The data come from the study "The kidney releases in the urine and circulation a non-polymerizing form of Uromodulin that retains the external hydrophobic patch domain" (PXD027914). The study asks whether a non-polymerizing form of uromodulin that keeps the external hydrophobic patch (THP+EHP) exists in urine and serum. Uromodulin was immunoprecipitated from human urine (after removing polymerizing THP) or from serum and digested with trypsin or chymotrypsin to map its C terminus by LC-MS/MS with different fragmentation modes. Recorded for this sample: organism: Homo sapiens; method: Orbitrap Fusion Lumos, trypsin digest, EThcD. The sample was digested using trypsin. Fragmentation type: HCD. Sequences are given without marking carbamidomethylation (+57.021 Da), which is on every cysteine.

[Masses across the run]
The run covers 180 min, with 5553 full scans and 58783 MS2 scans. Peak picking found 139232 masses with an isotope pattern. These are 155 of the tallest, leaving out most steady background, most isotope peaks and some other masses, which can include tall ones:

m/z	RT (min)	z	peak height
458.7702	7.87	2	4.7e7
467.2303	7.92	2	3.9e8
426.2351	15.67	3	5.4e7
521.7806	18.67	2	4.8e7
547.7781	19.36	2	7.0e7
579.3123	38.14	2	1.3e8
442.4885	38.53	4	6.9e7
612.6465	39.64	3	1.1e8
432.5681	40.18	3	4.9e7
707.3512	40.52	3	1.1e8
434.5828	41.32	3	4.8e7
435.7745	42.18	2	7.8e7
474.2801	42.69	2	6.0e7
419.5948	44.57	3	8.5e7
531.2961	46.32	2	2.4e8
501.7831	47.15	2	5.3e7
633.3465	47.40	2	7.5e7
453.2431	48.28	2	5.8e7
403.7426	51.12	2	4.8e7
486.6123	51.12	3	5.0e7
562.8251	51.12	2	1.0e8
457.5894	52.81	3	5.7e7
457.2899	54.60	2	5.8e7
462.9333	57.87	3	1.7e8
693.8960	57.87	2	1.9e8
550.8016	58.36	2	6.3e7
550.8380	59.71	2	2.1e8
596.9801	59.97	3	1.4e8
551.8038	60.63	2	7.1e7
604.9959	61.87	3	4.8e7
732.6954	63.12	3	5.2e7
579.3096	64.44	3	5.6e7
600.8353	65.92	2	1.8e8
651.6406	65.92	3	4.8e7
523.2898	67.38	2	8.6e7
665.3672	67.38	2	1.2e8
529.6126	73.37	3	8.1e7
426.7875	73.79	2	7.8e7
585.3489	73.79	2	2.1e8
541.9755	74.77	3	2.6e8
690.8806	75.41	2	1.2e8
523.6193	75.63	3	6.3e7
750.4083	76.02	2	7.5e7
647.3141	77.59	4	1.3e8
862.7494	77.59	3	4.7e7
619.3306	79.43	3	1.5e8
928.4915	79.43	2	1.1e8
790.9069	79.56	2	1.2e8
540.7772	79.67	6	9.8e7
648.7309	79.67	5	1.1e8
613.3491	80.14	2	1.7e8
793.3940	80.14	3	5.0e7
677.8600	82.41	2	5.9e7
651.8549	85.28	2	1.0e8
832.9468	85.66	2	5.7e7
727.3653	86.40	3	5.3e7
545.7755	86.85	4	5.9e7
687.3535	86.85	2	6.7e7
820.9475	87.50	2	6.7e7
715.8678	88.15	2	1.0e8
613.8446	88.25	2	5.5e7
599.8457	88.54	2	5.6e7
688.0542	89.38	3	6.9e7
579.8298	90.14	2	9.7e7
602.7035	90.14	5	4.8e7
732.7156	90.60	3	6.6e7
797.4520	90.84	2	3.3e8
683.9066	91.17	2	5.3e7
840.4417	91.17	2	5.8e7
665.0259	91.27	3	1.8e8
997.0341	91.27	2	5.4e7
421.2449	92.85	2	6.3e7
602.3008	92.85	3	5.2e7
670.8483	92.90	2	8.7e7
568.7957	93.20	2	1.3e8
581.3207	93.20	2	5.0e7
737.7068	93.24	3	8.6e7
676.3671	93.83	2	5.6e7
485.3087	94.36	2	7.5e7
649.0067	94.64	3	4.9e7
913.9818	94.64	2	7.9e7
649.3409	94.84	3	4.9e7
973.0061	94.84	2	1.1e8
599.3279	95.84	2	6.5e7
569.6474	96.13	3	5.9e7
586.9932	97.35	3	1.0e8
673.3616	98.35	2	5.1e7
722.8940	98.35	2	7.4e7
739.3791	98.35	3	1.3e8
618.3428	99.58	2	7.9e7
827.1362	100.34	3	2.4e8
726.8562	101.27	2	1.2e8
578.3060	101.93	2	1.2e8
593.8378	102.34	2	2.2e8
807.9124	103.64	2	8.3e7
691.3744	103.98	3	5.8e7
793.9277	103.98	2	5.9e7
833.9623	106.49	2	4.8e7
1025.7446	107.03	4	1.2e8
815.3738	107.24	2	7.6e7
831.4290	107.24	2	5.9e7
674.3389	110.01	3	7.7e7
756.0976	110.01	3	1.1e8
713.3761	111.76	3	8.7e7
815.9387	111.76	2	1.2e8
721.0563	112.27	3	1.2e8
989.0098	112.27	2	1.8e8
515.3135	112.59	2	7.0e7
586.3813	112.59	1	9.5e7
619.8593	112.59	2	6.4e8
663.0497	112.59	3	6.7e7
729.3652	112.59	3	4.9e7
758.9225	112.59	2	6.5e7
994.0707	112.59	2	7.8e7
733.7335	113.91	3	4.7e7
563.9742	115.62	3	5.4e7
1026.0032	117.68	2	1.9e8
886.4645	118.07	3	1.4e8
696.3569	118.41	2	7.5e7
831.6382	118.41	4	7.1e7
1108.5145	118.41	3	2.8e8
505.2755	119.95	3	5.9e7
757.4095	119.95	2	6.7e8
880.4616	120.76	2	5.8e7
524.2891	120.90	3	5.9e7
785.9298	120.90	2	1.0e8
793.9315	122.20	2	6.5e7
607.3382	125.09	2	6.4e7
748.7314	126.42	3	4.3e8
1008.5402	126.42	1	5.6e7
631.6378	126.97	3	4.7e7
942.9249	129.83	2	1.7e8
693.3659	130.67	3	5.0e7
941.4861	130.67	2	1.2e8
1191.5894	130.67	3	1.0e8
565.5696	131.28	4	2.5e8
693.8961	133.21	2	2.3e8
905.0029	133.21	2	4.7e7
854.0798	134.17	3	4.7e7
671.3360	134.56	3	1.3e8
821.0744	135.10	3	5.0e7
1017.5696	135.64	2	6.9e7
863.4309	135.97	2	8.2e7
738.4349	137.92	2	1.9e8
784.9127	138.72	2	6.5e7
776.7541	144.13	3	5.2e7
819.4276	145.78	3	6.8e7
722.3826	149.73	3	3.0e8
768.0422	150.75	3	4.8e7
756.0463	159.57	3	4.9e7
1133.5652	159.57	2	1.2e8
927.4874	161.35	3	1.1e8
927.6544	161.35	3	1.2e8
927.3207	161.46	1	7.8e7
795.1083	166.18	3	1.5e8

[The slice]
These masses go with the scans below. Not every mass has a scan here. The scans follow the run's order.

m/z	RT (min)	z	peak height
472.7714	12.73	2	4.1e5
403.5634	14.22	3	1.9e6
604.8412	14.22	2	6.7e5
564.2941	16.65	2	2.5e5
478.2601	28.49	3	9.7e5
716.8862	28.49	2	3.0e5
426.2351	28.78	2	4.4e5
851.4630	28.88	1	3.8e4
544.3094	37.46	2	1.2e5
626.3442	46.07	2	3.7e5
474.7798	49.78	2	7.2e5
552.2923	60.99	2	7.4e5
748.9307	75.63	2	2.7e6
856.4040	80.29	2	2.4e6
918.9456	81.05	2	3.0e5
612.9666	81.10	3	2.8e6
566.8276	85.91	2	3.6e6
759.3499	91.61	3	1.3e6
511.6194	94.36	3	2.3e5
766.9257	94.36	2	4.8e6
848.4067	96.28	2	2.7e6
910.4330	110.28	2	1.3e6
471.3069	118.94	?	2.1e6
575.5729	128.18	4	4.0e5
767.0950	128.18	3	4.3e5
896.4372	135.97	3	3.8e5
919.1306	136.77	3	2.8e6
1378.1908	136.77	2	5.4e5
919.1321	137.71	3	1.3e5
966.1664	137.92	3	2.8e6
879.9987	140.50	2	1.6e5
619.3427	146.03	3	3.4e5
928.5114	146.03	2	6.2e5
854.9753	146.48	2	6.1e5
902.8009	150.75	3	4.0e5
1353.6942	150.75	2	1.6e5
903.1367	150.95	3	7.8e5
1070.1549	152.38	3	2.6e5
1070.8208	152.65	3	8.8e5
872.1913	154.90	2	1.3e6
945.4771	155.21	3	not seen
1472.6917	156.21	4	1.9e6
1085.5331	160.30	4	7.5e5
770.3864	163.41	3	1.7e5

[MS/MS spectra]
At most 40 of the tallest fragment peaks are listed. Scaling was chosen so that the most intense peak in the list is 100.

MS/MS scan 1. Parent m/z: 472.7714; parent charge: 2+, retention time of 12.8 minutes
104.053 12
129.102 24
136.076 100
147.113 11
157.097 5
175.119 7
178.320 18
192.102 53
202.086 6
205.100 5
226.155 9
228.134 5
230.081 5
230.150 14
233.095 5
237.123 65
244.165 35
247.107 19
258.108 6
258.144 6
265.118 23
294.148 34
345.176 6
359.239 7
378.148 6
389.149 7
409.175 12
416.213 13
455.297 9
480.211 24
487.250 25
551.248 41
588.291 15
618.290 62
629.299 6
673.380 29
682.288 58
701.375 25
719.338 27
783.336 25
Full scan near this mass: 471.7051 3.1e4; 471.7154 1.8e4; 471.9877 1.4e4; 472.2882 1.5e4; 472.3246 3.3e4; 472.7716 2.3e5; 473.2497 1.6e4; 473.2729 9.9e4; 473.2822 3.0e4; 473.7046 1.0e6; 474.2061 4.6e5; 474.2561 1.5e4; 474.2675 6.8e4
Matched peaks: 147.113 -> y1; 244.165 -> y2; 588.291 -> b6; 701.375 -> b7; 129.102 -> y1-H2O; 226.155 -> y2-H2O; 673.380 -> a7; 104.053 -> imm(M)
Proposed peptide: RAGAMTIPK
Match confidence: 0.90
Probably co-isolated: YTMAADM(+15.99)K (2+, m/z 473.70): 265.118 -> b2; 294.148 -> y2; 409.175 -> y3; 480.211 -> y4; 551.248 -> y5; 682.288 -> y6; 783.336 -> y7

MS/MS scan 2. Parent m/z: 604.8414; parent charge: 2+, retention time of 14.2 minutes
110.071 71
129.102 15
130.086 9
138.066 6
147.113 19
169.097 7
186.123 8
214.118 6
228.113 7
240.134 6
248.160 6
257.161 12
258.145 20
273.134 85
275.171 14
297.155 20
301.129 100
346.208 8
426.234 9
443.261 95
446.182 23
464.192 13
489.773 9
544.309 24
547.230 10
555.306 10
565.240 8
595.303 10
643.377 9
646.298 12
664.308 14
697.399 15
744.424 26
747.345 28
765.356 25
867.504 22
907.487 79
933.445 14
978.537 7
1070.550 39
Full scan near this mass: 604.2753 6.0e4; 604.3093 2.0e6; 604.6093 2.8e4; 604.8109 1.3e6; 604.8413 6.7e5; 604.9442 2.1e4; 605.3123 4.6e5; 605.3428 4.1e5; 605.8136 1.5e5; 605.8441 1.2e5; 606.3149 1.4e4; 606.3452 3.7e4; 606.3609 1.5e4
Matched peaks: 147.113 -> y1; 248.160 -> y2; 697.399 -> y7; 867.504 -> y9; 555.306 -> y11++; 214.118 -> b2; 129.102 -> y1-H2O; 130.086 -> y1-NH3; 978.537 -> y10-NH3; 489.773 -> y10-NH3++; 186.123 -> a2; 110.071 -> imm(H)
Proposed peptide: VNQGLGHAALTK
Match confidence: 0.99
Probably co-isolated: HYYTVTPAQK (2+, m/z 604.31): 275.171 -> y2; 301.129 -> b2; 346.208 -> y3; 443.261 -> y4; 464.192 -> b3; 544.309 -> y5; 565.240 -> b4; 643.377 -> y6; 664.308 -> b5; 744.424 -> y7; 765.356 -> b6; 907.487 -> y8; 933.445 -> b8; 1070.550 -> y9

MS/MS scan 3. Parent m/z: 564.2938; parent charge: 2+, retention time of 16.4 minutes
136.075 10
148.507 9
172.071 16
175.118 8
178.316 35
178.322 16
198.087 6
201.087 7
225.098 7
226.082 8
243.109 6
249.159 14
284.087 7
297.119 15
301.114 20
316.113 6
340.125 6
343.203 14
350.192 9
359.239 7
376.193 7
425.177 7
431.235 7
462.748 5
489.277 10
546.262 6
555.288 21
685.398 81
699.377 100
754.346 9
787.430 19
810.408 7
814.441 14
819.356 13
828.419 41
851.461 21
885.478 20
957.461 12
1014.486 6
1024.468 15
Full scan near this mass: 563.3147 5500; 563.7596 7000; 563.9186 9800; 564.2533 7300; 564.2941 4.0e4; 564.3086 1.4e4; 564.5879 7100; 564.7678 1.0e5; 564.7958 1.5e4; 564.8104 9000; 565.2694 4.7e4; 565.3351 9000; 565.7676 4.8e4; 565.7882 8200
Matched peaks: 175.118 -> y1; 376.193 -> y3; 489.277 -> y4; 685.398 -> y6; 343.203 -> y6++; 814.441 -> y7; 885.478 -> y8; 243.109 -> b2; 225.098 -> b2-H2O; 226.082 -> b2-NH3; 297.119 -> b3-NH3; 425.177 -> b4-H2O; 555.288 -> precursor-H2O++
Proposed peptide: QNAEPVINSR
Match confidence: 0.99

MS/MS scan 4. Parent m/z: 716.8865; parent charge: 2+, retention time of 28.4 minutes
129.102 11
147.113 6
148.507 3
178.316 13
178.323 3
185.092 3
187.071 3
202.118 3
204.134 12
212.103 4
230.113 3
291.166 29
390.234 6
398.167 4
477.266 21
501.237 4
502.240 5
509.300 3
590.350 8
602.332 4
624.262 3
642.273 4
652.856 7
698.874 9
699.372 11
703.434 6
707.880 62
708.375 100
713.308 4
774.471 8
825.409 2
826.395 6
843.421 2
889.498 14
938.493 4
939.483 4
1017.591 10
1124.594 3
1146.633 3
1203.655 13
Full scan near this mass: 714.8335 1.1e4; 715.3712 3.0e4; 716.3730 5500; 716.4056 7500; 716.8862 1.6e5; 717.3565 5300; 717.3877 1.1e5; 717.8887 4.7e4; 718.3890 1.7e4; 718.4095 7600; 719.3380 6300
Matched peaks: 147.113 -> y1; 204.134 -> y2; 291.166 -> y3; 390.234 -> y4; 477.266 -> y5; 590.350 -> y6; 703.434 -> y7; 774.471 -> y8; 889.498 -> y9; 1017.591 -> y10; 509.300 -> y10++; 1146.633 -> y11; 1203.655 -> y12; 602.332 -> y12++; 652.856 -> y13++; 230.113 -> b2; 843.421 -> b8; 129.102 -> y1-H2O; 212.103 -> b2-H2O; 398.167 -> b4-H2O; 642.273 -> b6-NH3; 713.308 -> b7-NH3; 825.409 -> b8-H2O; 826.395 -> b8-NH3; 938.493 -> b9-H2O; 939.483 -> b9-NH3; 1124.594 -> b11-H2O; 202.118 -> a2; 707.880 -> precursor-H2O++; 708.375 -> precursor-NH3++; 187.071 -> int. GE
Proposed peptide: QTGEKDALISVSGK
Match confidence: 0.99

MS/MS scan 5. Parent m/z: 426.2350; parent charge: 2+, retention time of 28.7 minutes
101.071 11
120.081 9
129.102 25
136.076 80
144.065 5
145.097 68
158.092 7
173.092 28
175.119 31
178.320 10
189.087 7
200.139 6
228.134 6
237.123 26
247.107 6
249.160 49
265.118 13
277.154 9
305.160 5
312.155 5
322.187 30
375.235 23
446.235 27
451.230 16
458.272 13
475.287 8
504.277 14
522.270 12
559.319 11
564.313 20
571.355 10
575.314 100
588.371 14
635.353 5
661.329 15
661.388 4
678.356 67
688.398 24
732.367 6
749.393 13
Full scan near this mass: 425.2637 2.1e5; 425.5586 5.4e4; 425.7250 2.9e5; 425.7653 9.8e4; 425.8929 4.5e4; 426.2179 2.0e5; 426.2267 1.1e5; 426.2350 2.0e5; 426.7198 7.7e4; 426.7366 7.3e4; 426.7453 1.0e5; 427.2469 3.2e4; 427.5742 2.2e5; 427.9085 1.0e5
Matched peaks: 175.119 -> y1; 375.235 -> y3; 504.277 -> y4; 575.314 -> y5; 688.398 -> y6; 277.154 -> b2; 158.092 -> y1-NH3; 249.160 -> a2; 136.076 -> imm(Y)
Proposed peptide: YLAESIR
Match confidence: 0.90

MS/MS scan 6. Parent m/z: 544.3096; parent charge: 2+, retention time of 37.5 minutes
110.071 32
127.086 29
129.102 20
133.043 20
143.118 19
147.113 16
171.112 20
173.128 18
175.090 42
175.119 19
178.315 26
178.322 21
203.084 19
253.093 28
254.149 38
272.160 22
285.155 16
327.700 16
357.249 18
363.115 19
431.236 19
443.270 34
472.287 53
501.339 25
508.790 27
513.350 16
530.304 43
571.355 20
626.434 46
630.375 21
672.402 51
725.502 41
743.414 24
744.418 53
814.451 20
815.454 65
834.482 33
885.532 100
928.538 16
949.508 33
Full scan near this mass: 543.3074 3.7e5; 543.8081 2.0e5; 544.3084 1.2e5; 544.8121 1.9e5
Matched peaks: 147.113 -> y1; 357.249 -> y3; 513.350 -> y4; 626.434 -> y5; 725.502 -> y6; 885.532 -> y7; 443.270 -> y7++; 508.790 -> y8++; 203.084 -> b2; 363.115 -> b3; 129.102 -> y1-H2O; 175.090 -> a2; 133.043 -> imm(C(cam))
Proposed peptide: AMCVLRPLK
Match confidence: 0.99
Probably co-isolated: ASLANVVQQR (2+, m/z 543.31): 175.119 -> y1; 272.160 -> b3; 431.236 -> y3; 530.304 -> y4; 743.414 -> y6; 814.451 -> y7

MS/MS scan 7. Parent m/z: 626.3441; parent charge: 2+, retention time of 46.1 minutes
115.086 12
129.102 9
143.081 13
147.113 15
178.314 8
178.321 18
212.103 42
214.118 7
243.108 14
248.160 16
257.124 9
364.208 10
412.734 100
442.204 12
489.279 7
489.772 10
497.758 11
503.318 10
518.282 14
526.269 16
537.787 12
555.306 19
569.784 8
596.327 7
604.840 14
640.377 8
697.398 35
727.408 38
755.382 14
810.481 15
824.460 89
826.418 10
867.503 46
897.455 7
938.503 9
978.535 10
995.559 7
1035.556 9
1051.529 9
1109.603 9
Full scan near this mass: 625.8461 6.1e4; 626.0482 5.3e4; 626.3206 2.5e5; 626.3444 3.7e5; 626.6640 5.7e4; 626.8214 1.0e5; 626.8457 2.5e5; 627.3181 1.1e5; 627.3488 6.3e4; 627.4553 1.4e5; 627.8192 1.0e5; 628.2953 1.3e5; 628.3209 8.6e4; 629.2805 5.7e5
Relative to scan 2, this peptide measures about 43.01 Da heavier. The peaks in common include scan 2's y1, y2, y7, y9 and y11++. Shifted by that mass: that scan's b2 to 257.124.
Matched peaks: 147.113 -> y1; 248.160 -> y2; 503.318 -> y5; 640.377 -> y6; 697.398 -> y7; 810.481 -> y8; 867.503 -> y9; 995.559 -> y10; 1109.603 -> y11; 555.306 -> y11++; 143.081 -> b1; 257.124 -> b2; 442.204 -> b4; 129.102 -> y1-H2O; 978.535 -> y10-NH3; 489.279 -> y10-H2O++; 489.772 -> y10-NH3++; 115.086 -> a1
Proposed peptide: (+43.01)-VNQGLGHAALTK
Match confidence: 0.90

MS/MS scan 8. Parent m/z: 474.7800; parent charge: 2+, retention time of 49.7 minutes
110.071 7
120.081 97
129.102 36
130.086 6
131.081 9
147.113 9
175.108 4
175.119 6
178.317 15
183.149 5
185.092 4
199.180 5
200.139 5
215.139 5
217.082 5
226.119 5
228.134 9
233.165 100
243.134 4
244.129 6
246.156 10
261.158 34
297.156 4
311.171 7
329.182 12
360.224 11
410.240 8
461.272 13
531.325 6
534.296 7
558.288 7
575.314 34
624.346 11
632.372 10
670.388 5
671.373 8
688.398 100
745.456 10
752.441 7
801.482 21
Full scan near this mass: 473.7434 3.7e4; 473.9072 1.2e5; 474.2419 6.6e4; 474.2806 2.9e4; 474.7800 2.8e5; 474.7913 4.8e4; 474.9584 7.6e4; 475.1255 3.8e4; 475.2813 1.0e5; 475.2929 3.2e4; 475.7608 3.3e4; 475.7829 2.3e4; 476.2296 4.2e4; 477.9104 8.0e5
Matched peaks: 147.113 -> y1; 360.224 -> y3; 461.272 -> y4; 575.314 -> y5; 801.482 -> y7; 261.158 -> b2; 688.398 -> b6; 129.102 -> y1-H2O; 130.086 -> y1-NH3; 244.129 -> y2-NH3; 558.288 -> y5-NH3; 670.388 -> b6-H2O; 671.373 -> b6-NH3; 233.165 -> a2; 200.139 -> int. LN-CO; 228.134 -> int. LN; 311.171 -> int. LNT-H2O; 329.182 -> int. LNT; 120.081 -> imm(F)
Proposed peptide: FLLNTVNK
Match confidence: 0.99

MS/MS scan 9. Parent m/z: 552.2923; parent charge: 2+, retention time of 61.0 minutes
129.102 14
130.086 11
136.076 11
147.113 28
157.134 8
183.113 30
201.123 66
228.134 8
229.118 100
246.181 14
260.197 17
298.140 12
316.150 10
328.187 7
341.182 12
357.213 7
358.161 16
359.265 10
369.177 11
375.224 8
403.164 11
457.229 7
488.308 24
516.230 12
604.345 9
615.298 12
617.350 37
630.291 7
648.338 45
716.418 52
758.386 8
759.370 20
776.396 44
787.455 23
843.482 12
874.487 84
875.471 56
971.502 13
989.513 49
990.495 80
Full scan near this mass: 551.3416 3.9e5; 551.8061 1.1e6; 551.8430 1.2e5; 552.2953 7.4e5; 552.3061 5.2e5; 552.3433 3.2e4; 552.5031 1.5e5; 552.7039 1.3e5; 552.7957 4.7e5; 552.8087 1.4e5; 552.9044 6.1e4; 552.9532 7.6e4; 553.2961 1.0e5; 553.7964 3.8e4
Matched peaks: 147.113 -> y1; 246.181 -> y2; 375.224 -> y3; 488.308 -> y4; 648.338 -> y5; 776.396 -> y6; 875.471 -> y7; 990.495 -> y8; 229.118 -> b2; 328.187 -> b3; 129.102 -> y1-H2O; 130.086 -> y1-NH3; 357.213 -> y3-H2O; 758.386 -> y6-H2O; 759.370 -> y6-NH3; 201.123 -> a2; 228.134 -> int. VQ; 403.164 -> int. CLE
Proposed peptide: IDVQCLEVK
Match confidence: 0.99
Probably co-isolated: LDSAVEEVIK (2+, m/z 551.80): 260.197 -> y2; 316.150 -> b3; 359.265 -> y3; 615.298 -> b6; 617.350 -> y5; 716.418 -> y6; 787.455 -> y7; 874.487 -> y8; 989.513 -> y9

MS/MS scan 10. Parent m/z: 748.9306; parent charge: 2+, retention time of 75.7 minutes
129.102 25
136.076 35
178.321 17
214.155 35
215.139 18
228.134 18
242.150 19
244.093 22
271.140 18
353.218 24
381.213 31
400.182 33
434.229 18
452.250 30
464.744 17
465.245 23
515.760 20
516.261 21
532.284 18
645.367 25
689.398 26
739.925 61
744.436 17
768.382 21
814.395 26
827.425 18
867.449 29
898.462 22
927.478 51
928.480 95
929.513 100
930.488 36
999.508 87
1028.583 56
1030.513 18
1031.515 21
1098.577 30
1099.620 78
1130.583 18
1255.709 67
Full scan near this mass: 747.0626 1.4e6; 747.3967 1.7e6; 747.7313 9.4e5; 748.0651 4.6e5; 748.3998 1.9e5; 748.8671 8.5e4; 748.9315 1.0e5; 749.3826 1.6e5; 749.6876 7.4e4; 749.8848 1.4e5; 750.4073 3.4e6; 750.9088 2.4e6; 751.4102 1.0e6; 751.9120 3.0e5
Matched peaks: 532.284 -> y5; 645.367 -> y6; 744.436 -> y7; 929.513 -> y9; 1028.583 -> y10; 1099.620 -> y11; 1255.709 -> y13; 242.150 -> b2; 381.213 -> b4-NH3; 452.250 -> b5-NH3; 214.155 -> a2; 739.925 -> precursor-H2O++; 228.134 -> int. GVA
Proposed peptide: QIGVAVGQVITGQAR
Match confidence: 0.99

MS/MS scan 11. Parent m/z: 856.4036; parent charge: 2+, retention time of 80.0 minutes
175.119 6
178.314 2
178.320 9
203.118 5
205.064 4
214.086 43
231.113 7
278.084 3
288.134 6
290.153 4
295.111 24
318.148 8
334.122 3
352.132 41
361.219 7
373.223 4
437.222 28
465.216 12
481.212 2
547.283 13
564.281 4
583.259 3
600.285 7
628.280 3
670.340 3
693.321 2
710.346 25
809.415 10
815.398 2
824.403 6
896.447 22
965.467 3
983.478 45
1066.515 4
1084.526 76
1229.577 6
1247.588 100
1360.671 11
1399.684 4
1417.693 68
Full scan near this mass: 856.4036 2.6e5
Matched peaks: 175.119 -> y1; 361.219 -> y3; 547.283 -> y5; 710.346 -> y6; 809.415 -> y7; 896.447 -> y8; 983.478 -> y9; 1084.526 -> y10; 1247.588 -> y11; 1360.671 -> y12; 1417.693 -> y13; 295.111 -> b2; 352.132 -> b3; 465.216 -> b4; 628.280 -> b5; 693.321 -> y6-NH3; 965.467 -> y9-H2O; 1066.515 -> y10-H2O; 1229.577 -> y11-H2O; 1399.684 -> y13-H2O; 231.113 -> b2-CH4SO; 288.134 -> b3-CH4SO; 334.122 -> b3-H2O; 564.281 -> b5-CH4SO; 437.222 -> a4; 600.285 -> a5; 824.403 -> precursor-CH4SO++; 205.064 -> int. M(+15.99)G; 318.148 -> int. M(+15.99)GL; 481.212 -> int. M(+15.99)GLY
Proposed peptide: FM(+15.99)GLYTSSVYGESVR
Match confidence: 0.99

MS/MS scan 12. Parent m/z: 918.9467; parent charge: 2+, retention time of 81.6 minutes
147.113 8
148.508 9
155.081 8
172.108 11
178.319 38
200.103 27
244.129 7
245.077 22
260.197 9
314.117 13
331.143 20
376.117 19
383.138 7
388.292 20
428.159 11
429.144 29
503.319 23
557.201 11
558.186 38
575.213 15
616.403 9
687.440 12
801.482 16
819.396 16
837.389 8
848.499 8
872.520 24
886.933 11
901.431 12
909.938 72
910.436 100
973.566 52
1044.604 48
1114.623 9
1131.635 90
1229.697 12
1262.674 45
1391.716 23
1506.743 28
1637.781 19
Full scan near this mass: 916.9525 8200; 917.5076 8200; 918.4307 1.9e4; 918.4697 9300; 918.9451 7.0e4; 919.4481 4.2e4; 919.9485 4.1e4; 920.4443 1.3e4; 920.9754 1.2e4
Matched peaks: 147.113 -> y1; 260.197 -> y2; 388.292 -> y3; 503.319 -> y4; 616.403 -> y5; 687.440 -> y6; 801.482 -> y7; 872.520 -> y8; 973.566 -> y9; 1044.604 -> y10; 1131.635 -> y11; 1262.674 -> y12; 1391.716 -> y13; 1506.743 -> y14; 1637.781 -> y15; 819.396 -> y15++; 200.103 -> b2; 331.143 -> b3; 575.213 -> b5; 314.117 -> b3-NH3; 428.159 -> b4-H2O; 429.144 -> b4-NH3; 557.201 -> b5-H2O; 558.186 -> b5-NH3; 172.108 -> a2; 909.938 -> precursor-H2O++; 910.436 -> precursor-NH3++; 244.129 -> int. DK; 245.077 -> int. DE; 376.117 -> int. MDE
Proposed peptide: QAMDEMSATANAIDKLK
Match confidence: 0.99

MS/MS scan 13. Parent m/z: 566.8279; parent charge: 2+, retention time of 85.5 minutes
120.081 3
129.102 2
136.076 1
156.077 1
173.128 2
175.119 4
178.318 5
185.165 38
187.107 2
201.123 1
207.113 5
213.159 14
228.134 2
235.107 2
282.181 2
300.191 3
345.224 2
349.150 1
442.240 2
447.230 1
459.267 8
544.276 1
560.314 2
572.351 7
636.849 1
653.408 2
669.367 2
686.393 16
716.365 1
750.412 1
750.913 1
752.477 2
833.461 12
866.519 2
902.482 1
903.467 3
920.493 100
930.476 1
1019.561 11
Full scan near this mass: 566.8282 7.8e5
Matched peaks: 175.119 -> y1; 345.224 -> y3; 459.267 -> y4; 572.351 -> y5; 686.393 -> y6; 833.461 -> y7; 920.493 -> y8; 1019.561 -> y9; 213.159 -> b2; 300.191 -> b3; 442.240 -> y4-NH3; 669.367 -> y6-NH3; 902.482 -> y8-H2O; 903.467 -> y8-NH3; 282.181 -> b3-H2O; 544.276 -> b5-NH3; 185.165 -> a2; 187.107 -> int. VS; 207.113 -> int. SF-CO; 228.134 -> int. NI; 235.107 -> int. SF; 349.150 -> int. SFN; 120.081 -> imm(F)
Proposed peptide: IVSFNINGLR
Match confidence: 0.99

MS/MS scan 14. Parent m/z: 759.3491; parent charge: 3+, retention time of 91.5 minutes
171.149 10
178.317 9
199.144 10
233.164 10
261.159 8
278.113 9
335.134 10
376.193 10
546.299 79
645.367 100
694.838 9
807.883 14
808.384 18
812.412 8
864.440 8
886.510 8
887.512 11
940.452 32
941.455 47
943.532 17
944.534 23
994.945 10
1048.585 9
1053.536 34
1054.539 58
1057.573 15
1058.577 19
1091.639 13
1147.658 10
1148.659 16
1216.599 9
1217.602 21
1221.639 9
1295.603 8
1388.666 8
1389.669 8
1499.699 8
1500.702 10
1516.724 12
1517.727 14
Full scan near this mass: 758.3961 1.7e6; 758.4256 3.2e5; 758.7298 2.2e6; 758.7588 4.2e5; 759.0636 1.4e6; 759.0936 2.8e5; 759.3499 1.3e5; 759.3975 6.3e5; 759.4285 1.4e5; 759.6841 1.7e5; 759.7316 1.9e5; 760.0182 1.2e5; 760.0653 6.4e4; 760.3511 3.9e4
Matched peaks: 864.440 -> y7; 1295.603 -> y11; 807.883 -> y14++; 994.945 -> y17++; 808.384 -> y14++ iso1
Proposed peptide: STVDCVTAFSQTDFRPDMAK
Match confidence: 0.60
Also possible: something else (0.40)
Probably co-isolated: LFVEHGQEIYNGQIVGLNSR (3+, m/z 758.40): 261.159 -> b2; 376.193 -> y3; 546.299 -> y5; 645.367 -> y6; 886.510 -> y8; 940.452 -> b8; 943.532 -> y9; 1053.536 -> b9; 1057.573 -> y10; 1216.599 -> b10

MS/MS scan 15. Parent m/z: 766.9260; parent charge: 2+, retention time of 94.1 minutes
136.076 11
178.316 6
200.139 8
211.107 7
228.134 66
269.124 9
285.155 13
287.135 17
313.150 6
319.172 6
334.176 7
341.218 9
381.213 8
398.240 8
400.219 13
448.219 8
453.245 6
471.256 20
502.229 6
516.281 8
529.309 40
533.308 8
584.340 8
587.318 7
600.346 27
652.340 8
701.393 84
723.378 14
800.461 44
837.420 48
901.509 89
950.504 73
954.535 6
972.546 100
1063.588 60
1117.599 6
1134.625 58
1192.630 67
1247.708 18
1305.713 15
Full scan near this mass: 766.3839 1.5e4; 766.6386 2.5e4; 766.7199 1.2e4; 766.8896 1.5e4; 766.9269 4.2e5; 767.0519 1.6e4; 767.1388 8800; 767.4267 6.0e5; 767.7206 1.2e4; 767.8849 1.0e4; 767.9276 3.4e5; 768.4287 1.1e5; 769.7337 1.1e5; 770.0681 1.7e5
Matched peaks: 319.172 -> y3; 529.309 -> y5; 600.346 -> y6; 701.393 -> y7; 800.461 -> y8; 901.509 -> y9; 972.546 -> y10; 1192.630 -> y12; 1305.713 -> y13; 228.134 -> b2; 341.218 -> b3; 398.240 -> b4; 954.535 -> y10-H2O; 1117.599 -> y11-H2O; 211.107 -> b2-NH3; 381.213 -> b4-NH3; 200.139 -> a2; 285.155 -> int. NLG; 334.176 -> int. LGY; 448.219 -> int. NLGY; 136.076 -> imm(Y)
Proposed peptide: LNLGYATVTAPISGR
Match confidence: 0.99
Probably co-isolated: ASQLAILNANYISR (2+, m/z 767.42): 287.135 -> b3; 400.219 -> b4; 471.256 -> b5; 584.340 -> b6; 652.340 -> y5; 723.378 -> y6; 837.420 -> y7; 950.504 -> y8; 1063.588 -> y9; 1134.625 -> y10; 1247.708 -> y11

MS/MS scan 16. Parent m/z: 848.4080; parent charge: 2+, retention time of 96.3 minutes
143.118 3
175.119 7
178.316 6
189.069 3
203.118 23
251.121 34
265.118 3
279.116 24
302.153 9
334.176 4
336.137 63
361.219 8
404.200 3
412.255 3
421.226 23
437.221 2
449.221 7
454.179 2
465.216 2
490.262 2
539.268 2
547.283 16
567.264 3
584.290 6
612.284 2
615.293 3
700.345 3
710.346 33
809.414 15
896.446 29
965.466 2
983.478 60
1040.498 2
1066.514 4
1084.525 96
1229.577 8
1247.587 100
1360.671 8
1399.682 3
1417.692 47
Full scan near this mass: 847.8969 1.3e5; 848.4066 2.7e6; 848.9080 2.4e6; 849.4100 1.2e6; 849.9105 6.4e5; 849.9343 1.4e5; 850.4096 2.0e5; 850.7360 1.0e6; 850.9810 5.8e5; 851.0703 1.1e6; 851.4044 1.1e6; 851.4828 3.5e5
Against scan 11, the neutral mass is about 15.99 Da lighter. The peaks in common include that scan's y6, y7, y8, y9, y10, y11, y12 and y13. Shifted by that mass: that scan's b2 to 279.116, b3 to 336.137, b4 to 449.221, b5 to 612.284.
Matched peaks: 175.119 -> y1; 361.219 -> y3; 490.262 -> y4; 547.283 -> y5; 710.346 -> y6; 809.414 -> y7; 896.446 -> y8; 983.478 -> y9; 1084.525 -> y10; 1247.587 -> y11; 1360.671 -> y12; 1417.692 -> y13; 279.116 -> b2; 336.137 -> b3; 449.221 -> b4; 612.284 -> b5; 965.466 -> y9-H2O; 1066.514 -> y10-H2O; 1229.577 -> y11-H2O; 615.293 -> y11-H2O++; 1399.682 -> y13-H2O; 700.345 -> y13-H2O++; 251.121 -> a2; 421.226 -> a4; 584.290 -> a5; 189.069 -> int. MG; 265.118 -> int. YT; 302.153 -> int. MGL; 334.176 -> int. GLY; 465.216 -> int. MGLY
Proposed peptide: FMGLYTSSVYGESVR
Match confidence: 0.99

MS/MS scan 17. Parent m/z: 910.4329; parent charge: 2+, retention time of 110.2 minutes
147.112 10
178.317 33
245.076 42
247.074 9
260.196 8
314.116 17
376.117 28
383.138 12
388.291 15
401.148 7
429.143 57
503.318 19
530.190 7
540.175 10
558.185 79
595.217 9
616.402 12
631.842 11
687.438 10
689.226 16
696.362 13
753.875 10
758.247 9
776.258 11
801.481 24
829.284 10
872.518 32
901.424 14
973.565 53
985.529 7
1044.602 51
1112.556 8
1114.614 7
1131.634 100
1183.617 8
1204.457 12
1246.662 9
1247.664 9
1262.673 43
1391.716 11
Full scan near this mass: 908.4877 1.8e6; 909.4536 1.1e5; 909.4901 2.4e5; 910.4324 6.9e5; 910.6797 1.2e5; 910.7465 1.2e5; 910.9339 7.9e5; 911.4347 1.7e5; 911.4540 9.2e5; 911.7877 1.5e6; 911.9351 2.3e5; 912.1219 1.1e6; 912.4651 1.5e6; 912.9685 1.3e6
Compared with scan 12, the neutral mass is about 17.03 Da lighter. Shared peaks include scan 12's y6, y7, y8, y9, y10, y11, y12 and y13. Moved by the same mass: that scan's b3 to 314.116, b5 to 558.185.
Matched peaks: 147.112 -> y1; 260.196 -> y2; 388.291 -> y3; 503.318 -> y4; 616.402 -> y5; 687.438 -> y6; 801.481 -> y7; 872.518 -> y8; 973.565 -> y9; 1044.602 -> y10; 1131.634 -> y11; 1262.673 -> y12; 631.842 -> y12++; 1391.716 -> y13; 696.362 -> y13++; 753.875 -> y14++; 314.116 -> b3; 429.143 -> b4; 558.185 -> b5; 689.226 -> b6; 776.258 -> b7; 1204.457 -> b12; 1114.614 -> y11-NH3; 540.175 -> b5-H2O; 758.247 -> b7-H2O; 829.284 -> b8-H2O; 401.148 -> a4; 530.190 -> a5; 901.424 -> precursor-H2O++; 245.076 -> int. DE; 247.074 -> int. MD; 376.117 -> int. MDE
Proposed peptide: (-17.03)-QAMDEMSATANAIDKLK
Match confidence: 0.99

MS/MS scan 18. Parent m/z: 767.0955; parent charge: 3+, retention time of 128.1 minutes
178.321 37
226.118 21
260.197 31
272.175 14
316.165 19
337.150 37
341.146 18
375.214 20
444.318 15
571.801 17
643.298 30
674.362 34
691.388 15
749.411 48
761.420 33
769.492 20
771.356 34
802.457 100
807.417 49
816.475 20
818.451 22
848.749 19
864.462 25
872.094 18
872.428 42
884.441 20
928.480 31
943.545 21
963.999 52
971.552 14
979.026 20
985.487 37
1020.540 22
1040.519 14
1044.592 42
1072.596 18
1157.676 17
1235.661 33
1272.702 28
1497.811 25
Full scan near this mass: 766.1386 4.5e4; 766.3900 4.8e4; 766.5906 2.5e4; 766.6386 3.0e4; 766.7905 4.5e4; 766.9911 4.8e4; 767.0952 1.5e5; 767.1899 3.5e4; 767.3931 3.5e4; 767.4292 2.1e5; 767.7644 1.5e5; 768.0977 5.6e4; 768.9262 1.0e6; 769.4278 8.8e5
Matched peaks: 260.197 -> y2; 444.318 -> y4; 943.545 -> y8; 1044.592 -> y9; 1157.676 -> y10; 1272.702 -> y11; 1497.811 -> y13; 749.411 -> y13++; 375.214 -> b3; 674.362 -> b6; 802.457 -> b7; 571.801 -> b10++; 807.417 -> b14++; 928.480 -> b16++; 963.999 -> b17++; 1020.540 -> b18++; 761.420 -> precursor-NH3+++; 226.118 -> int. PQ; 316.165 -> int. FAP; 341.146 -> int. PQD
Proposed peptide: RFAPTTKPQDLTQEIEALLK
Match confidence: 0.99

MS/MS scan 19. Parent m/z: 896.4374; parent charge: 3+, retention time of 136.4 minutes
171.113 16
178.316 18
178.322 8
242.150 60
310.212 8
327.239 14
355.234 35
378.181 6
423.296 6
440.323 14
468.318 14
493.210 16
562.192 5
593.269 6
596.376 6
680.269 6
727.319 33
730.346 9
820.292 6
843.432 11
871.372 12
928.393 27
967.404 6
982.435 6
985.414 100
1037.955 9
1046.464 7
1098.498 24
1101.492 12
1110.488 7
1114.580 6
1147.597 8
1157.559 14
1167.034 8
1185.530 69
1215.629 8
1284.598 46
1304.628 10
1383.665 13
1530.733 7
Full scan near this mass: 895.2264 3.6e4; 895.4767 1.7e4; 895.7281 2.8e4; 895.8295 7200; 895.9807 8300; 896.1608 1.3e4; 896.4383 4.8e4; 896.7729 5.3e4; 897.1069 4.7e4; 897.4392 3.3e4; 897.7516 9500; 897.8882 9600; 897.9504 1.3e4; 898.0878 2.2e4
Matched peaks: 378.181 -> y3; 493.210 -> y4; 727.319 -> y6; 871.372 -> y8; 928.393 -> y9; 985.414 -> y10; 1098.498 -> y11; 1185.530 -> y12; 593.269 -> y12++; 1284.598 -> y13; 1383.665 -> y14; 1530.733 -> y15; 982.435 -> y19++; 1046.464 -> y20++; 1110.488 -> y21++; 1167.034 -> y22++; 171.113 -> b2; 242.150 -> b3; 355.234 -> b4; 468.318 -> b5; 596.376 -> b6; 1157.559 -> b11; 1304.628 -> b12; 967.404 -> y10-H2O; 1037.955 -> y20-NH3++; 1101.492 -> y21-H2O++; 327.239 -> a4; 440.323 -> a5
Proposed peptide: GLALLQQSACDFVVSLGGGSPHDCAK
Match confidence: 0.99

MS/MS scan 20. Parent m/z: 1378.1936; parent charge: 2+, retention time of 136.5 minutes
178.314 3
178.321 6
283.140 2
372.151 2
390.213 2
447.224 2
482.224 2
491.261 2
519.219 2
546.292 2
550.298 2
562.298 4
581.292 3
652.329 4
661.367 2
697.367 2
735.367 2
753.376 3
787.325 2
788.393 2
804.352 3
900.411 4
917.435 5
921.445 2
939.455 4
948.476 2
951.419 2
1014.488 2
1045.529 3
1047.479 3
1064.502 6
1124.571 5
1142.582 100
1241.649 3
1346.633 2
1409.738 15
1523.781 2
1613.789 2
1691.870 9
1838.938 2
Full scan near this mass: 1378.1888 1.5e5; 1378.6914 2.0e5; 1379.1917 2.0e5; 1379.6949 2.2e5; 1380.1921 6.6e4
Matched peaks: 390.213 -> y3; 491.261 -> y4; 562.298 -> y5; 661.367 -> y6; 948.476 -> y9; 1045.529 -> y10; 1142.582 -> y11; 1241.649 -> y12; 1409.738 -> y14; 1523.781 -> y15; 1691.870 -> y17; 1838.938 -> y18; 447.224 -> b4; 546.292 -> b5; 788.393 -> b7; 917.435 -> b8; 1064.502 -> b9; 1346.633 -> b12; 1613.789 -> b15; 1124.571 -> y11-H2O; 900.411 -> b8-NH3; 1047.479 -> b9-NH3; 283.140 -> int. PAN; 372.151 -> int. NQE; 482.224 -> int. PPSAE; 519.219 -> int. NQEF; 550.298 -> int. PANPAV; 581.292 -> int. PPSAEV
Proposed peptide: IFADVNQEFPANPAVPPSAEVATWGK
Match confidence: 0.99

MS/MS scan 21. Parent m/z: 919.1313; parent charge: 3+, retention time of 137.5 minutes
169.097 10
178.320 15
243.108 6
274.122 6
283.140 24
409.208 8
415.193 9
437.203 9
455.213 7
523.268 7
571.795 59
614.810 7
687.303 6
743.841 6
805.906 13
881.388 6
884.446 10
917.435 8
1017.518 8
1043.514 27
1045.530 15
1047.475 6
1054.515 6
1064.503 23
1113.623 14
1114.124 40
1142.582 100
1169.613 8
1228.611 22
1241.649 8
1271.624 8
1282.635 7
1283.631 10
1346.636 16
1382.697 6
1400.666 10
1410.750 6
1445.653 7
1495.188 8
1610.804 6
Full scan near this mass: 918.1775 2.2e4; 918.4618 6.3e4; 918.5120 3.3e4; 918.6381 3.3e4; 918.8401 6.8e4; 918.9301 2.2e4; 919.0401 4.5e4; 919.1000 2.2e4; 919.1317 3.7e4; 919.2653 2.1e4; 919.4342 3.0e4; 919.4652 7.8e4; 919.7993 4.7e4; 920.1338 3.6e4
The same neutral mass as scan 20, in a different charge state. The peaks in common include scan 20's b8, b9, b12, y10, y11 and y12.
Matched peaks: 1045.530 -> y10; 523.268 -> y10++; 1142.582 -> y11; 571.795 -> y11++; 1241.649 -> y12; 917.435 -> b8; 1064.503 -> b9; 1346.636 -> b12; 1047.475 -> b9-NH3; 169.097 -> int. PA; 243.108 -> int. NQ; 283.140 -> int. PAN
Proposed peptide: IFADVNQEFPANPAVPPSAEVATWGK
Match confidence: 0.60
Also possible: something else (0.40)

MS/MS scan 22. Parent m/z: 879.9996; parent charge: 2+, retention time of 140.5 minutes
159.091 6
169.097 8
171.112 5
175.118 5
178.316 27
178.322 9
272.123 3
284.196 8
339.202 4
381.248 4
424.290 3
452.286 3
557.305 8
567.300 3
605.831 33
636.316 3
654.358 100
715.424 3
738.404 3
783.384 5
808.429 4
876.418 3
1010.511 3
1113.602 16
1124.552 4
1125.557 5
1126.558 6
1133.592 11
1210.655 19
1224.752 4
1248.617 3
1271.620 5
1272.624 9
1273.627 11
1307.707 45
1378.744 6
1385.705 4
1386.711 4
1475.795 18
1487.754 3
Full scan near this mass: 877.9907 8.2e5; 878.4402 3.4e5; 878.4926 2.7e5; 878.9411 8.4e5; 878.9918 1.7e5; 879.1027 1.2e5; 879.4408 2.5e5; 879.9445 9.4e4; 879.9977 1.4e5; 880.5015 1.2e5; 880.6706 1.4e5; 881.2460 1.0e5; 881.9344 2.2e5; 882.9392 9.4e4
Matched peaks: 175.118 -> y1; 715.424 -> y6; 1113.602 -> y10; 557.305 -> y10++; 1210.655 -> y11; 605.831 -> y11++; 1307.707 -> y12; 654.358 -> y12++; 1378.744 -> y13; 1475.795 -> y14; 738.404 -> y14++; 171.112 -> b2; 284.196 -> b3; 381.248 -> b4; 452.286 -> b5; 424.290 -> a5; 169.097 -> int. PA; 272.123 -> int. AEA; 159.091 -> imm(W)
Proposed peptide: GLLPAPPPTAEALAVWR
Match confidence: 0.99

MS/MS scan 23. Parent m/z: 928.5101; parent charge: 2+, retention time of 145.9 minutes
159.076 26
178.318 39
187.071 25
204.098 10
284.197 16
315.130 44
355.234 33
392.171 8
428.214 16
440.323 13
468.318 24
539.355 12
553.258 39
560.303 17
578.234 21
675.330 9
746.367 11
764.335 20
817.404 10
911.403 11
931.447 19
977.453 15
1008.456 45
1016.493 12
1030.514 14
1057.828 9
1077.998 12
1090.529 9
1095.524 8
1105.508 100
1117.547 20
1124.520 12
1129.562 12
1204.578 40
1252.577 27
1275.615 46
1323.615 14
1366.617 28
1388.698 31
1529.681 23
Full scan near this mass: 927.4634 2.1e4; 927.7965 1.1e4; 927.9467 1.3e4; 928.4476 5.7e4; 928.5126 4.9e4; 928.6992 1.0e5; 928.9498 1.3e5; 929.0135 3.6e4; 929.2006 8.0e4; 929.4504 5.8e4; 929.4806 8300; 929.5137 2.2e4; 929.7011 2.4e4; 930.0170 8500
Matched peaks: 560.303 -> y5; 675.330 -> y6; 746.367 -> y7; 817.404 -> y8; 931.447 -> y9; 1030.514 -> y10; 1117.547 -> y11; 1204.578 -> y12; 1275.615 -> y13; 1388.698 -> y14; 284.197 -> b3; 355.234 -> b4; 468.318 -> b5; 440.323 -> a5
Proposed peptide: GLIALLASSVNAADGNIEK
Match confidence: 0.99
Probably co-isolated: DAQLLDTLEGEKKDPFMLHYNFPPFSVGECGR (4+, m/z 928.45): 187.071 -> b2; 315.130 -> b3; 392.171 -> y3; 428.214 -> b4; 578.234 -> y5; 764.335 -> y7; 911.403 -> y8; 1008.456 -> y9; 1105.508 -> y10; 1252.577 -> y11; 1366.617 -> y12; 1529.681 -> y13

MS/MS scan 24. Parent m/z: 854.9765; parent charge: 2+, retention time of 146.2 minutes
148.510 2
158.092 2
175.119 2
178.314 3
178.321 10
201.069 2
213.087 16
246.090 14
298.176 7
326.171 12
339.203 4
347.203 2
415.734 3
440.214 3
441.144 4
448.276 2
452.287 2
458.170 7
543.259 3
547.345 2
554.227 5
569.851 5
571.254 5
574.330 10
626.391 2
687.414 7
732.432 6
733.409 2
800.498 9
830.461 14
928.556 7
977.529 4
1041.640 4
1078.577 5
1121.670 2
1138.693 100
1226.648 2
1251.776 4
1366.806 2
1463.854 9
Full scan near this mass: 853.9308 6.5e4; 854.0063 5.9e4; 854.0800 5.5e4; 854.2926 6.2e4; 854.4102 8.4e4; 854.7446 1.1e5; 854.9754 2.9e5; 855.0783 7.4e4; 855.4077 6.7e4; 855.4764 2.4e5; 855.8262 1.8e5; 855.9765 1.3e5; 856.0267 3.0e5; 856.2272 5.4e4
Matched peaks: 175.119 -> y1; 347.203 -> y3; 574.330 -> y6; 687.414 -> y7; 800.498 -> y8; 928.556 -> y9; 1041.640 -> y10; 1138.693 -> y11; 569.851 -> y11++; 1251.776 -> y12; 626.391 -> y12++; 1366.806 -> y13; 1463.854 -> y14; 732.432 -> y14++; 246.090 -> b2; 458.170 -> b4; 571.254 -> b5; 158.092 -> y1-NH3; 1121.670 -> y11-NH3; 441.144 -> b4-NH3; 554.227 -> b5-NH3; 543.259 -> a5; 213.087 -> int. PD; 326.171 -> int. PDI; 339.203 -> int. PLQ; 440.214 -> int. NPDI; 452.287 -> int. IPLQ
Proposed peptide: MNPDIPLQLLGGITAR
Match confidence: 0.98

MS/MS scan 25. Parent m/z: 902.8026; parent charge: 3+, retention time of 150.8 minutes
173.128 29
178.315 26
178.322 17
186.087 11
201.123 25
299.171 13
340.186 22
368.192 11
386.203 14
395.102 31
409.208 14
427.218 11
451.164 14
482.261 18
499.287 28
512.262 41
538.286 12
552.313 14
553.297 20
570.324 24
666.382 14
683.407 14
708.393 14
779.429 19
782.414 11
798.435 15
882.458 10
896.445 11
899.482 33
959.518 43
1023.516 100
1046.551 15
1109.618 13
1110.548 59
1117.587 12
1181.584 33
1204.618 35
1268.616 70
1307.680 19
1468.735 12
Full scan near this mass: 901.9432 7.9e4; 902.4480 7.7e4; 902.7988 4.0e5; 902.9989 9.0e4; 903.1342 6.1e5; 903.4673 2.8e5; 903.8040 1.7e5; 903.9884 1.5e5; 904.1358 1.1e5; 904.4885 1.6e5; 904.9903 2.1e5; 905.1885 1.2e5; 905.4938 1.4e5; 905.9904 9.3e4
Matched peaks: 538.286 -> y4; 708.393 -> y6; 779.429 -> y7; 1023.516 -> y9; 512.262 -> y9++; 1110.548 -> y10; 1181.584 -> y11; 1268.616 -> y12; 1468.735 -> y14; 201.123 -> b2; 386.203 -> b4; 499.287 -> b5; 570.324 -> b6; 683.407 -> b7; 798.435 -> b8; 899.482 -> b9; 1109.618 -> b11; 959.518 -> y9-CH4SO; 1046.551 -> y10-CH4SO; 1117.587 -> y11-CH4SO; 1204.618 -> y12-CH4SO; 368.192 -> b4-H2O; 482.261 -> b5-NH3; 552.313 -> b6-H2O; 553.297 -> b6-NH3; 666.382 -> b7-NH3; 882.458 -> b9-NH3; 1307.680 -> b13-H2O; 173.128 -> a2; 186.087 -> int. AN; 299.171 -> int. LAN; 340.186 -> int. PIE; 427.218 -> int. LDTP
Proposed peptide: SLANLALDTPIESISASPM(+15.99)AGLYEVK
Match confidence: 0.99

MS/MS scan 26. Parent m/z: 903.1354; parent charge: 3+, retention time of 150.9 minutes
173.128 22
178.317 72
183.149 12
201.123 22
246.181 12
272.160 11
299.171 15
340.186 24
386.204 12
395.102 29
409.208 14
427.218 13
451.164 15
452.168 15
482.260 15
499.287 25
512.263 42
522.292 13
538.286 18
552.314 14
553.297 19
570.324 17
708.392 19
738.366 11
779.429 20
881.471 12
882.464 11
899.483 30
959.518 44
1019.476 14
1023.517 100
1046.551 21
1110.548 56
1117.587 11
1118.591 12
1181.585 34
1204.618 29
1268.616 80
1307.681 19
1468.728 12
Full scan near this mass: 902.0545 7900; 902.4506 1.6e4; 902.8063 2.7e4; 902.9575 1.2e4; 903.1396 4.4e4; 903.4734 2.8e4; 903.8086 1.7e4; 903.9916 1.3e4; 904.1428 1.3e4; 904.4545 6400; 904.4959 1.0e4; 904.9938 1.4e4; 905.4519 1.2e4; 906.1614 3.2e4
Matched peaks: 246.181 -> y2; 538.286 -> y4; 708.392 -> y6; 779.429 -> y7; 1023.517 -> y9; 512.263 -> y9++; 1110.548 -> y10; 1181.585 -> y11; 1268.616 -> y12; 1468.728 -> y14; 201.123 -> b2; 272.160 -> b3; 386.204 -> b4; 499.287 -> b5; 570.324 -> b6; 899.483 -> b9; 959.518 -> y9-CH4SO; 1046.551 -> y10-CH4SO; 1117.587 -> y11-CH4SO; 1204.618 -> y12-CH4SO; 482.260 -> b5-NH3; 552.314 -> b6-H2O; 553.297 -> b6-NH3; 881.471 -> b9-H2O; 882.464 -> b9-NH3; 1307.681 -> b13-H2O; 173.128 -> a2; 299.171 -> int. LAN; 340.186 -> int. PIE; 427.218 -> int. LDTP; 1118.591 -> y11-CH4SO iso1
Proposed peptide: SLANLALDTPIESISASPM(+15.99)AGLYEVK picked at isotope +1
Match confidence: 0.99

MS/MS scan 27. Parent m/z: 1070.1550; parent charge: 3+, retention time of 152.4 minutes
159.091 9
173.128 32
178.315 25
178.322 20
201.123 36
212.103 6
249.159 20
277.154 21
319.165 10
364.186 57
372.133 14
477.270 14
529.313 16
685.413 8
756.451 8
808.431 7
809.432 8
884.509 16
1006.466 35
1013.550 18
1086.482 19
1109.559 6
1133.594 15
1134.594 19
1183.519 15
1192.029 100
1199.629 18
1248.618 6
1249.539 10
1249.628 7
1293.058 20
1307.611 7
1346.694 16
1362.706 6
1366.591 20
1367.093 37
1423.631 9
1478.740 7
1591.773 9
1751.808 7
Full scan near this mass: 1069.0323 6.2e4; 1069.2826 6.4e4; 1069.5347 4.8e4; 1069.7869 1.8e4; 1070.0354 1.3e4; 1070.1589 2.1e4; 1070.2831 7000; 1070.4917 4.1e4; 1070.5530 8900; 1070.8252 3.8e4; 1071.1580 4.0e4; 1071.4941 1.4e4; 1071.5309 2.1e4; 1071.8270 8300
Matched peaks: 529.313 -> y4; 685.413 -> y5; 756.451 -> y6; 884.509 -> y7; 1013.550 -> y8; 1199.629 -> y9; 1346.694 -> y10; 1591.773 -> y12; 1751.808 -> y13; 1006.466 -> y15++; 1086.482 -> y16++; 1192.029 -> y18++; 1249.539 -> y19++; 1293.058 -> y20++; 1366.591 -> y21++; 201.123 -> b2; 364.186 -> b3; 477.270 -> b4; 1183.519 -> y18-NH3++; 173.128 -> a2; 212.103 -> int. PN; 249.159 -> int. YL-CO; 277.154 -> int. YL; 372.133 -> int. PNC; 159.091 -> imm(W); 1367.093 -> y21++ iso1
Proposed peptide: TVYLFSDPNCPYCNMFWEQARPWVK
Match confidence: 0.99

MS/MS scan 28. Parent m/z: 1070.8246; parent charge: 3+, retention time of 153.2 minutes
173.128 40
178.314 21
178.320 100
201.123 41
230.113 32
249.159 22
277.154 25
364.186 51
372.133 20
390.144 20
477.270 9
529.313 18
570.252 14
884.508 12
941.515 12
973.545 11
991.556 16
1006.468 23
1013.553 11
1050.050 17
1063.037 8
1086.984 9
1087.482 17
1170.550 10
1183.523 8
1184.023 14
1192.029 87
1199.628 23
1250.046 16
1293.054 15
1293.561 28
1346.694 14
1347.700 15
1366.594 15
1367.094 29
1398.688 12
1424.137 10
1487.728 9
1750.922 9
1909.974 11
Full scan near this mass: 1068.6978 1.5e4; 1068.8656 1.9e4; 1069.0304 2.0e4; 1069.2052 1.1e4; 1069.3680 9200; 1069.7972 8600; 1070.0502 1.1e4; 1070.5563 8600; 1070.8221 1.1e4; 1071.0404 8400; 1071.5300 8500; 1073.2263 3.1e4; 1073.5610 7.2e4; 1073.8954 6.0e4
Matched peaks: 529.313 -> y4; 884.508 -> y7; 1013.553 -> y8; 1199.628 -> y9; 1346.694 -> y10; 1006.468 -> y15++; 1192.029 -> y18++; 1293.054 -> y20++; 1366.594 -> y21++; 201.123 -> b2; 364.186 -> b3; 477.270 -> b4; 1183.523 -> y18-NH3++; 173.128 -> a2; 249.159 -> int. YL-CO; 277.154 -> int. YL; 372.133 -> int. PNC; 1184.023 -> y18-NH3++ iso1; 1293.561 -> y20++ iso1; 1347.700 -> y10 iso1; 1367.094 -> y21++ iso1
Proposed peptide: TVYLFSDPNCPYCNMFWEQARPWVK picked at isotope +2
Match confidence: 0.90

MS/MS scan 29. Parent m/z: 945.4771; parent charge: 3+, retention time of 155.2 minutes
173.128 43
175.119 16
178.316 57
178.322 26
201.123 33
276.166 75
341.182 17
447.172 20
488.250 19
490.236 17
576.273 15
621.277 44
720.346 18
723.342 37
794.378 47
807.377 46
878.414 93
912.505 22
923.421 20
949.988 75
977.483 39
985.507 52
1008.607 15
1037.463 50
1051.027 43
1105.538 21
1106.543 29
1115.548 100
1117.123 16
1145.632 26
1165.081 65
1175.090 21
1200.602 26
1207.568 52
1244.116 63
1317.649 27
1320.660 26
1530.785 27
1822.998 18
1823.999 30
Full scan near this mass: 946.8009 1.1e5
Matched peaks: 175.119 -> y1; 276.166 -> y2; 576.273 -> y5; 723.342 -> y6; 794.378 -> y7; 923.421 -> y8; 1037.463 -> y9; 1207.568 -> y11; 1320.660 -> y12; 1530.785 -> y14; 949.988 -> y17++; 985.507 -> y18++; 1051.027 -> y19++; 1115.548 -> y20++; 1165.081 -> y21++; 1200.602 -> y22++; 1244.116 -> y23++; 1317.649 -> y24++; 201.123 -> b2; 1106.543 -> y20-H2O++; 488.250 -> b5-H2O; 173.128 -> a2
Proposed peptide: SLFSAVEMAPRDPILGLNEAFNADTR
Match confidence: 0.99

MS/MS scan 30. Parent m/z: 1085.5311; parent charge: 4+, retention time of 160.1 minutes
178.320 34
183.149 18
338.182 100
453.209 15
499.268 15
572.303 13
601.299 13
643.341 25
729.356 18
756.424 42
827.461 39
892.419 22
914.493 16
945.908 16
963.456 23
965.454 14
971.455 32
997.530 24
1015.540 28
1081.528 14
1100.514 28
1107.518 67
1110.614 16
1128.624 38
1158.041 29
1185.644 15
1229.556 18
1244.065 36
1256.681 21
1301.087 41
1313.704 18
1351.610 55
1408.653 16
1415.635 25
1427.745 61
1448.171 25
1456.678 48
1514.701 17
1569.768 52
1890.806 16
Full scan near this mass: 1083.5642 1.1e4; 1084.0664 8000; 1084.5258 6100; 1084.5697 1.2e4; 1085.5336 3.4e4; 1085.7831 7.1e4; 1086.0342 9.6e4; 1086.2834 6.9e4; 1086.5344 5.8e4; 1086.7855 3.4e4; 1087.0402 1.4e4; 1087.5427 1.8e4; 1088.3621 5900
Matched peaks: 338.182 -> y2; 453.209 -> y3; 729.356 -> y5; 892.419 -> y6; 963.456 -> y7; 1100.514 -> y8; 1229.556 -> y9; 1415.635 -> y10; 1514.701 -> y11; 1890.806 -> y14; 945.908 -> y14++; 1107.518 -> y17++; 1158.041 -> y18++; 1244.065 -> y20++; 1301.087 -> y21++; 1351.610 -> y22++; 1456.678 -> y24++; 971.455 -> y24+++; 572.303 -> b6; 643.341 -> b7; 756.424 -> b8; 827.461 -> b9; 914.493 -> b10; 1015.540 -> b11; 1128.624 -> b12; 1185.644 -> b13; 1256.681 -> b14; 1313.704 -> b15; 1427.745 -> b16; 1448.171 -> y24-NH3++; 997.530 -> b11-H2O; 499.268 -> b11-H2O++; 1110.614 -> b12-H2O
Proposed peptide: KADGSLALASTIGAGNPLTNGDTPLLTCDVWEHAYYIDYR
Match confidence: 0.99

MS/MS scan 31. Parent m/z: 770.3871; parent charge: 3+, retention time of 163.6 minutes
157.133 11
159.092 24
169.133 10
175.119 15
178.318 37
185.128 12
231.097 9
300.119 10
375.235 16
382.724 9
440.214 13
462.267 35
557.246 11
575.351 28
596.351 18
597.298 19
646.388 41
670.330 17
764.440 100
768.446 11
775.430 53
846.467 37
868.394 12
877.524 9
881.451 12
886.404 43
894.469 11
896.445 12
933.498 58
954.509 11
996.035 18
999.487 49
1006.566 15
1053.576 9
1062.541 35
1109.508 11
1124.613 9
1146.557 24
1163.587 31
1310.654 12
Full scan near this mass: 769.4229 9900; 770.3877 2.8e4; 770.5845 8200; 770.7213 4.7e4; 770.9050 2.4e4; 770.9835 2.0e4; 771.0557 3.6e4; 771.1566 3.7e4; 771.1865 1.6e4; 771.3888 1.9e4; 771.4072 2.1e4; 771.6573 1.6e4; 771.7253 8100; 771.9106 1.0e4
Matched peaks: 175.119 -> y1; 375.235 -> y3; 462.267 -> y4; 575.351 -> y5; 646.388 -> y6; 775.430 -> y7; 846.467 -> y8; 933.498 -> y9; 1062.541 -> y10; 1163.587 -> y11; 1310.654 -> y12; 557.246 -> b5; 670.330 -> b6; 886.404 -> b8; 999.487 -> b9; 1146.557 -> b10; 868.394 -> b8-H2O; 157.133 -> int. AL-CO; 185.128 -> int. AL; 231.097 -> int. TE
Proposed peptide: SHGQFISELFTESAEALSSLR
Match confidence: 0.99

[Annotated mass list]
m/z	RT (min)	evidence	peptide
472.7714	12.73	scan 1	RAGAMTIPK
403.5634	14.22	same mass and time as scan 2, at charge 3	VNQGLGHAALTK
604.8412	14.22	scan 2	VNQGLGHAALTK
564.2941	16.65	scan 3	QNAEPVINSR
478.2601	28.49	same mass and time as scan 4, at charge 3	QTGEKDALISVSGK
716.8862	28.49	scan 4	QTGEKDALISVSGK
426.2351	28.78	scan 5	YLAESIR
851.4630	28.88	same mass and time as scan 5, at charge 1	YLAESIR
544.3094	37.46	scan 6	AMCVLRPLK
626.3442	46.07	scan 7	(+43.01)-VNQGLGHAALTK
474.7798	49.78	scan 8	FLLNTVNK
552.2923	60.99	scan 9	IDVQCLEVK
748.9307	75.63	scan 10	QIGVAVGQVITGQAR
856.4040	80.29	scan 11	FM(+15.99)GLYTSSVYGESVR
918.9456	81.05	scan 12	QAMDEMSATANAIDKLK
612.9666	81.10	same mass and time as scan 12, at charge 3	QAMDEMSATANAIDKLK
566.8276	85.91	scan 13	IVSFNINGLR
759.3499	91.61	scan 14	STVDCVTAFSQTDFRPDMAK (uncertain)
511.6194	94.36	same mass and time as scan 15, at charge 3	LNLGYATVTAPISGR
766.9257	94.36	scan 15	LNLGYATVTAPISGR
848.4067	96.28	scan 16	FMGLYTSSVYGESVR
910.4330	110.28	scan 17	(-17.03)-QAMDEMSATANAIDKLK
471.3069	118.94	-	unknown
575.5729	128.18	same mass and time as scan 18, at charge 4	RFAPTTKPQDLTQEIEALLK
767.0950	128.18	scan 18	RFAPTTKPQDLTQEIEALLK
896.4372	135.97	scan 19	GLALLQQSACDFVVSLGGGSPHDCAK
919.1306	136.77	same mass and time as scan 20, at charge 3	IFADVNQEFPANPAVPPSAEVATWGK
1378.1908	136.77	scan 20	IFADVNQEFPANPAVPPSAEVATWGK
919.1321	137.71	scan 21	IFADVNQEFPANPAVPPSAEVATWGK (uncertain)
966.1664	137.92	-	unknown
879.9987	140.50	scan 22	GLLPAPPPTAEALAVWR
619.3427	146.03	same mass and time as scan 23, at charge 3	GLIALLASSVNAADGNIEK
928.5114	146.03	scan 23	GLIALLASSVNAADGNIEK
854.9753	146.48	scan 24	MNPDIPLQLLGGITAR
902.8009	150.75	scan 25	SLANLALDTPIESISASPM(+15.99)AGLYEVK
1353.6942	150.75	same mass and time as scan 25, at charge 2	SLANLALDTPIESISASPM(+15.99)AGLYEVK
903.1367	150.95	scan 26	SLANLALDTPIESISASPM(+15.99)AGLYEVK picked at isotope +1
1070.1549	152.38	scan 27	TVYLFSDPNCPYCNMFWEQARPWVK
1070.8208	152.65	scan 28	TVYLFSDPNCPYCNMFWEQARPWVK picked at isotope +2
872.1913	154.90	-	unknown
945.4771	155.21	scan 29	SLFSAVEMAPRDPILGLNEAFNADTR
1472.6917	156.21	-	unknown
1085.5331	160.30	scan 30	KADGSLALASTIGAGNPLTNGDTPLLTCDVWEHAYYIDYR
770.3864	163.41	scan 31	SHGQFISELFTESAEALSSLR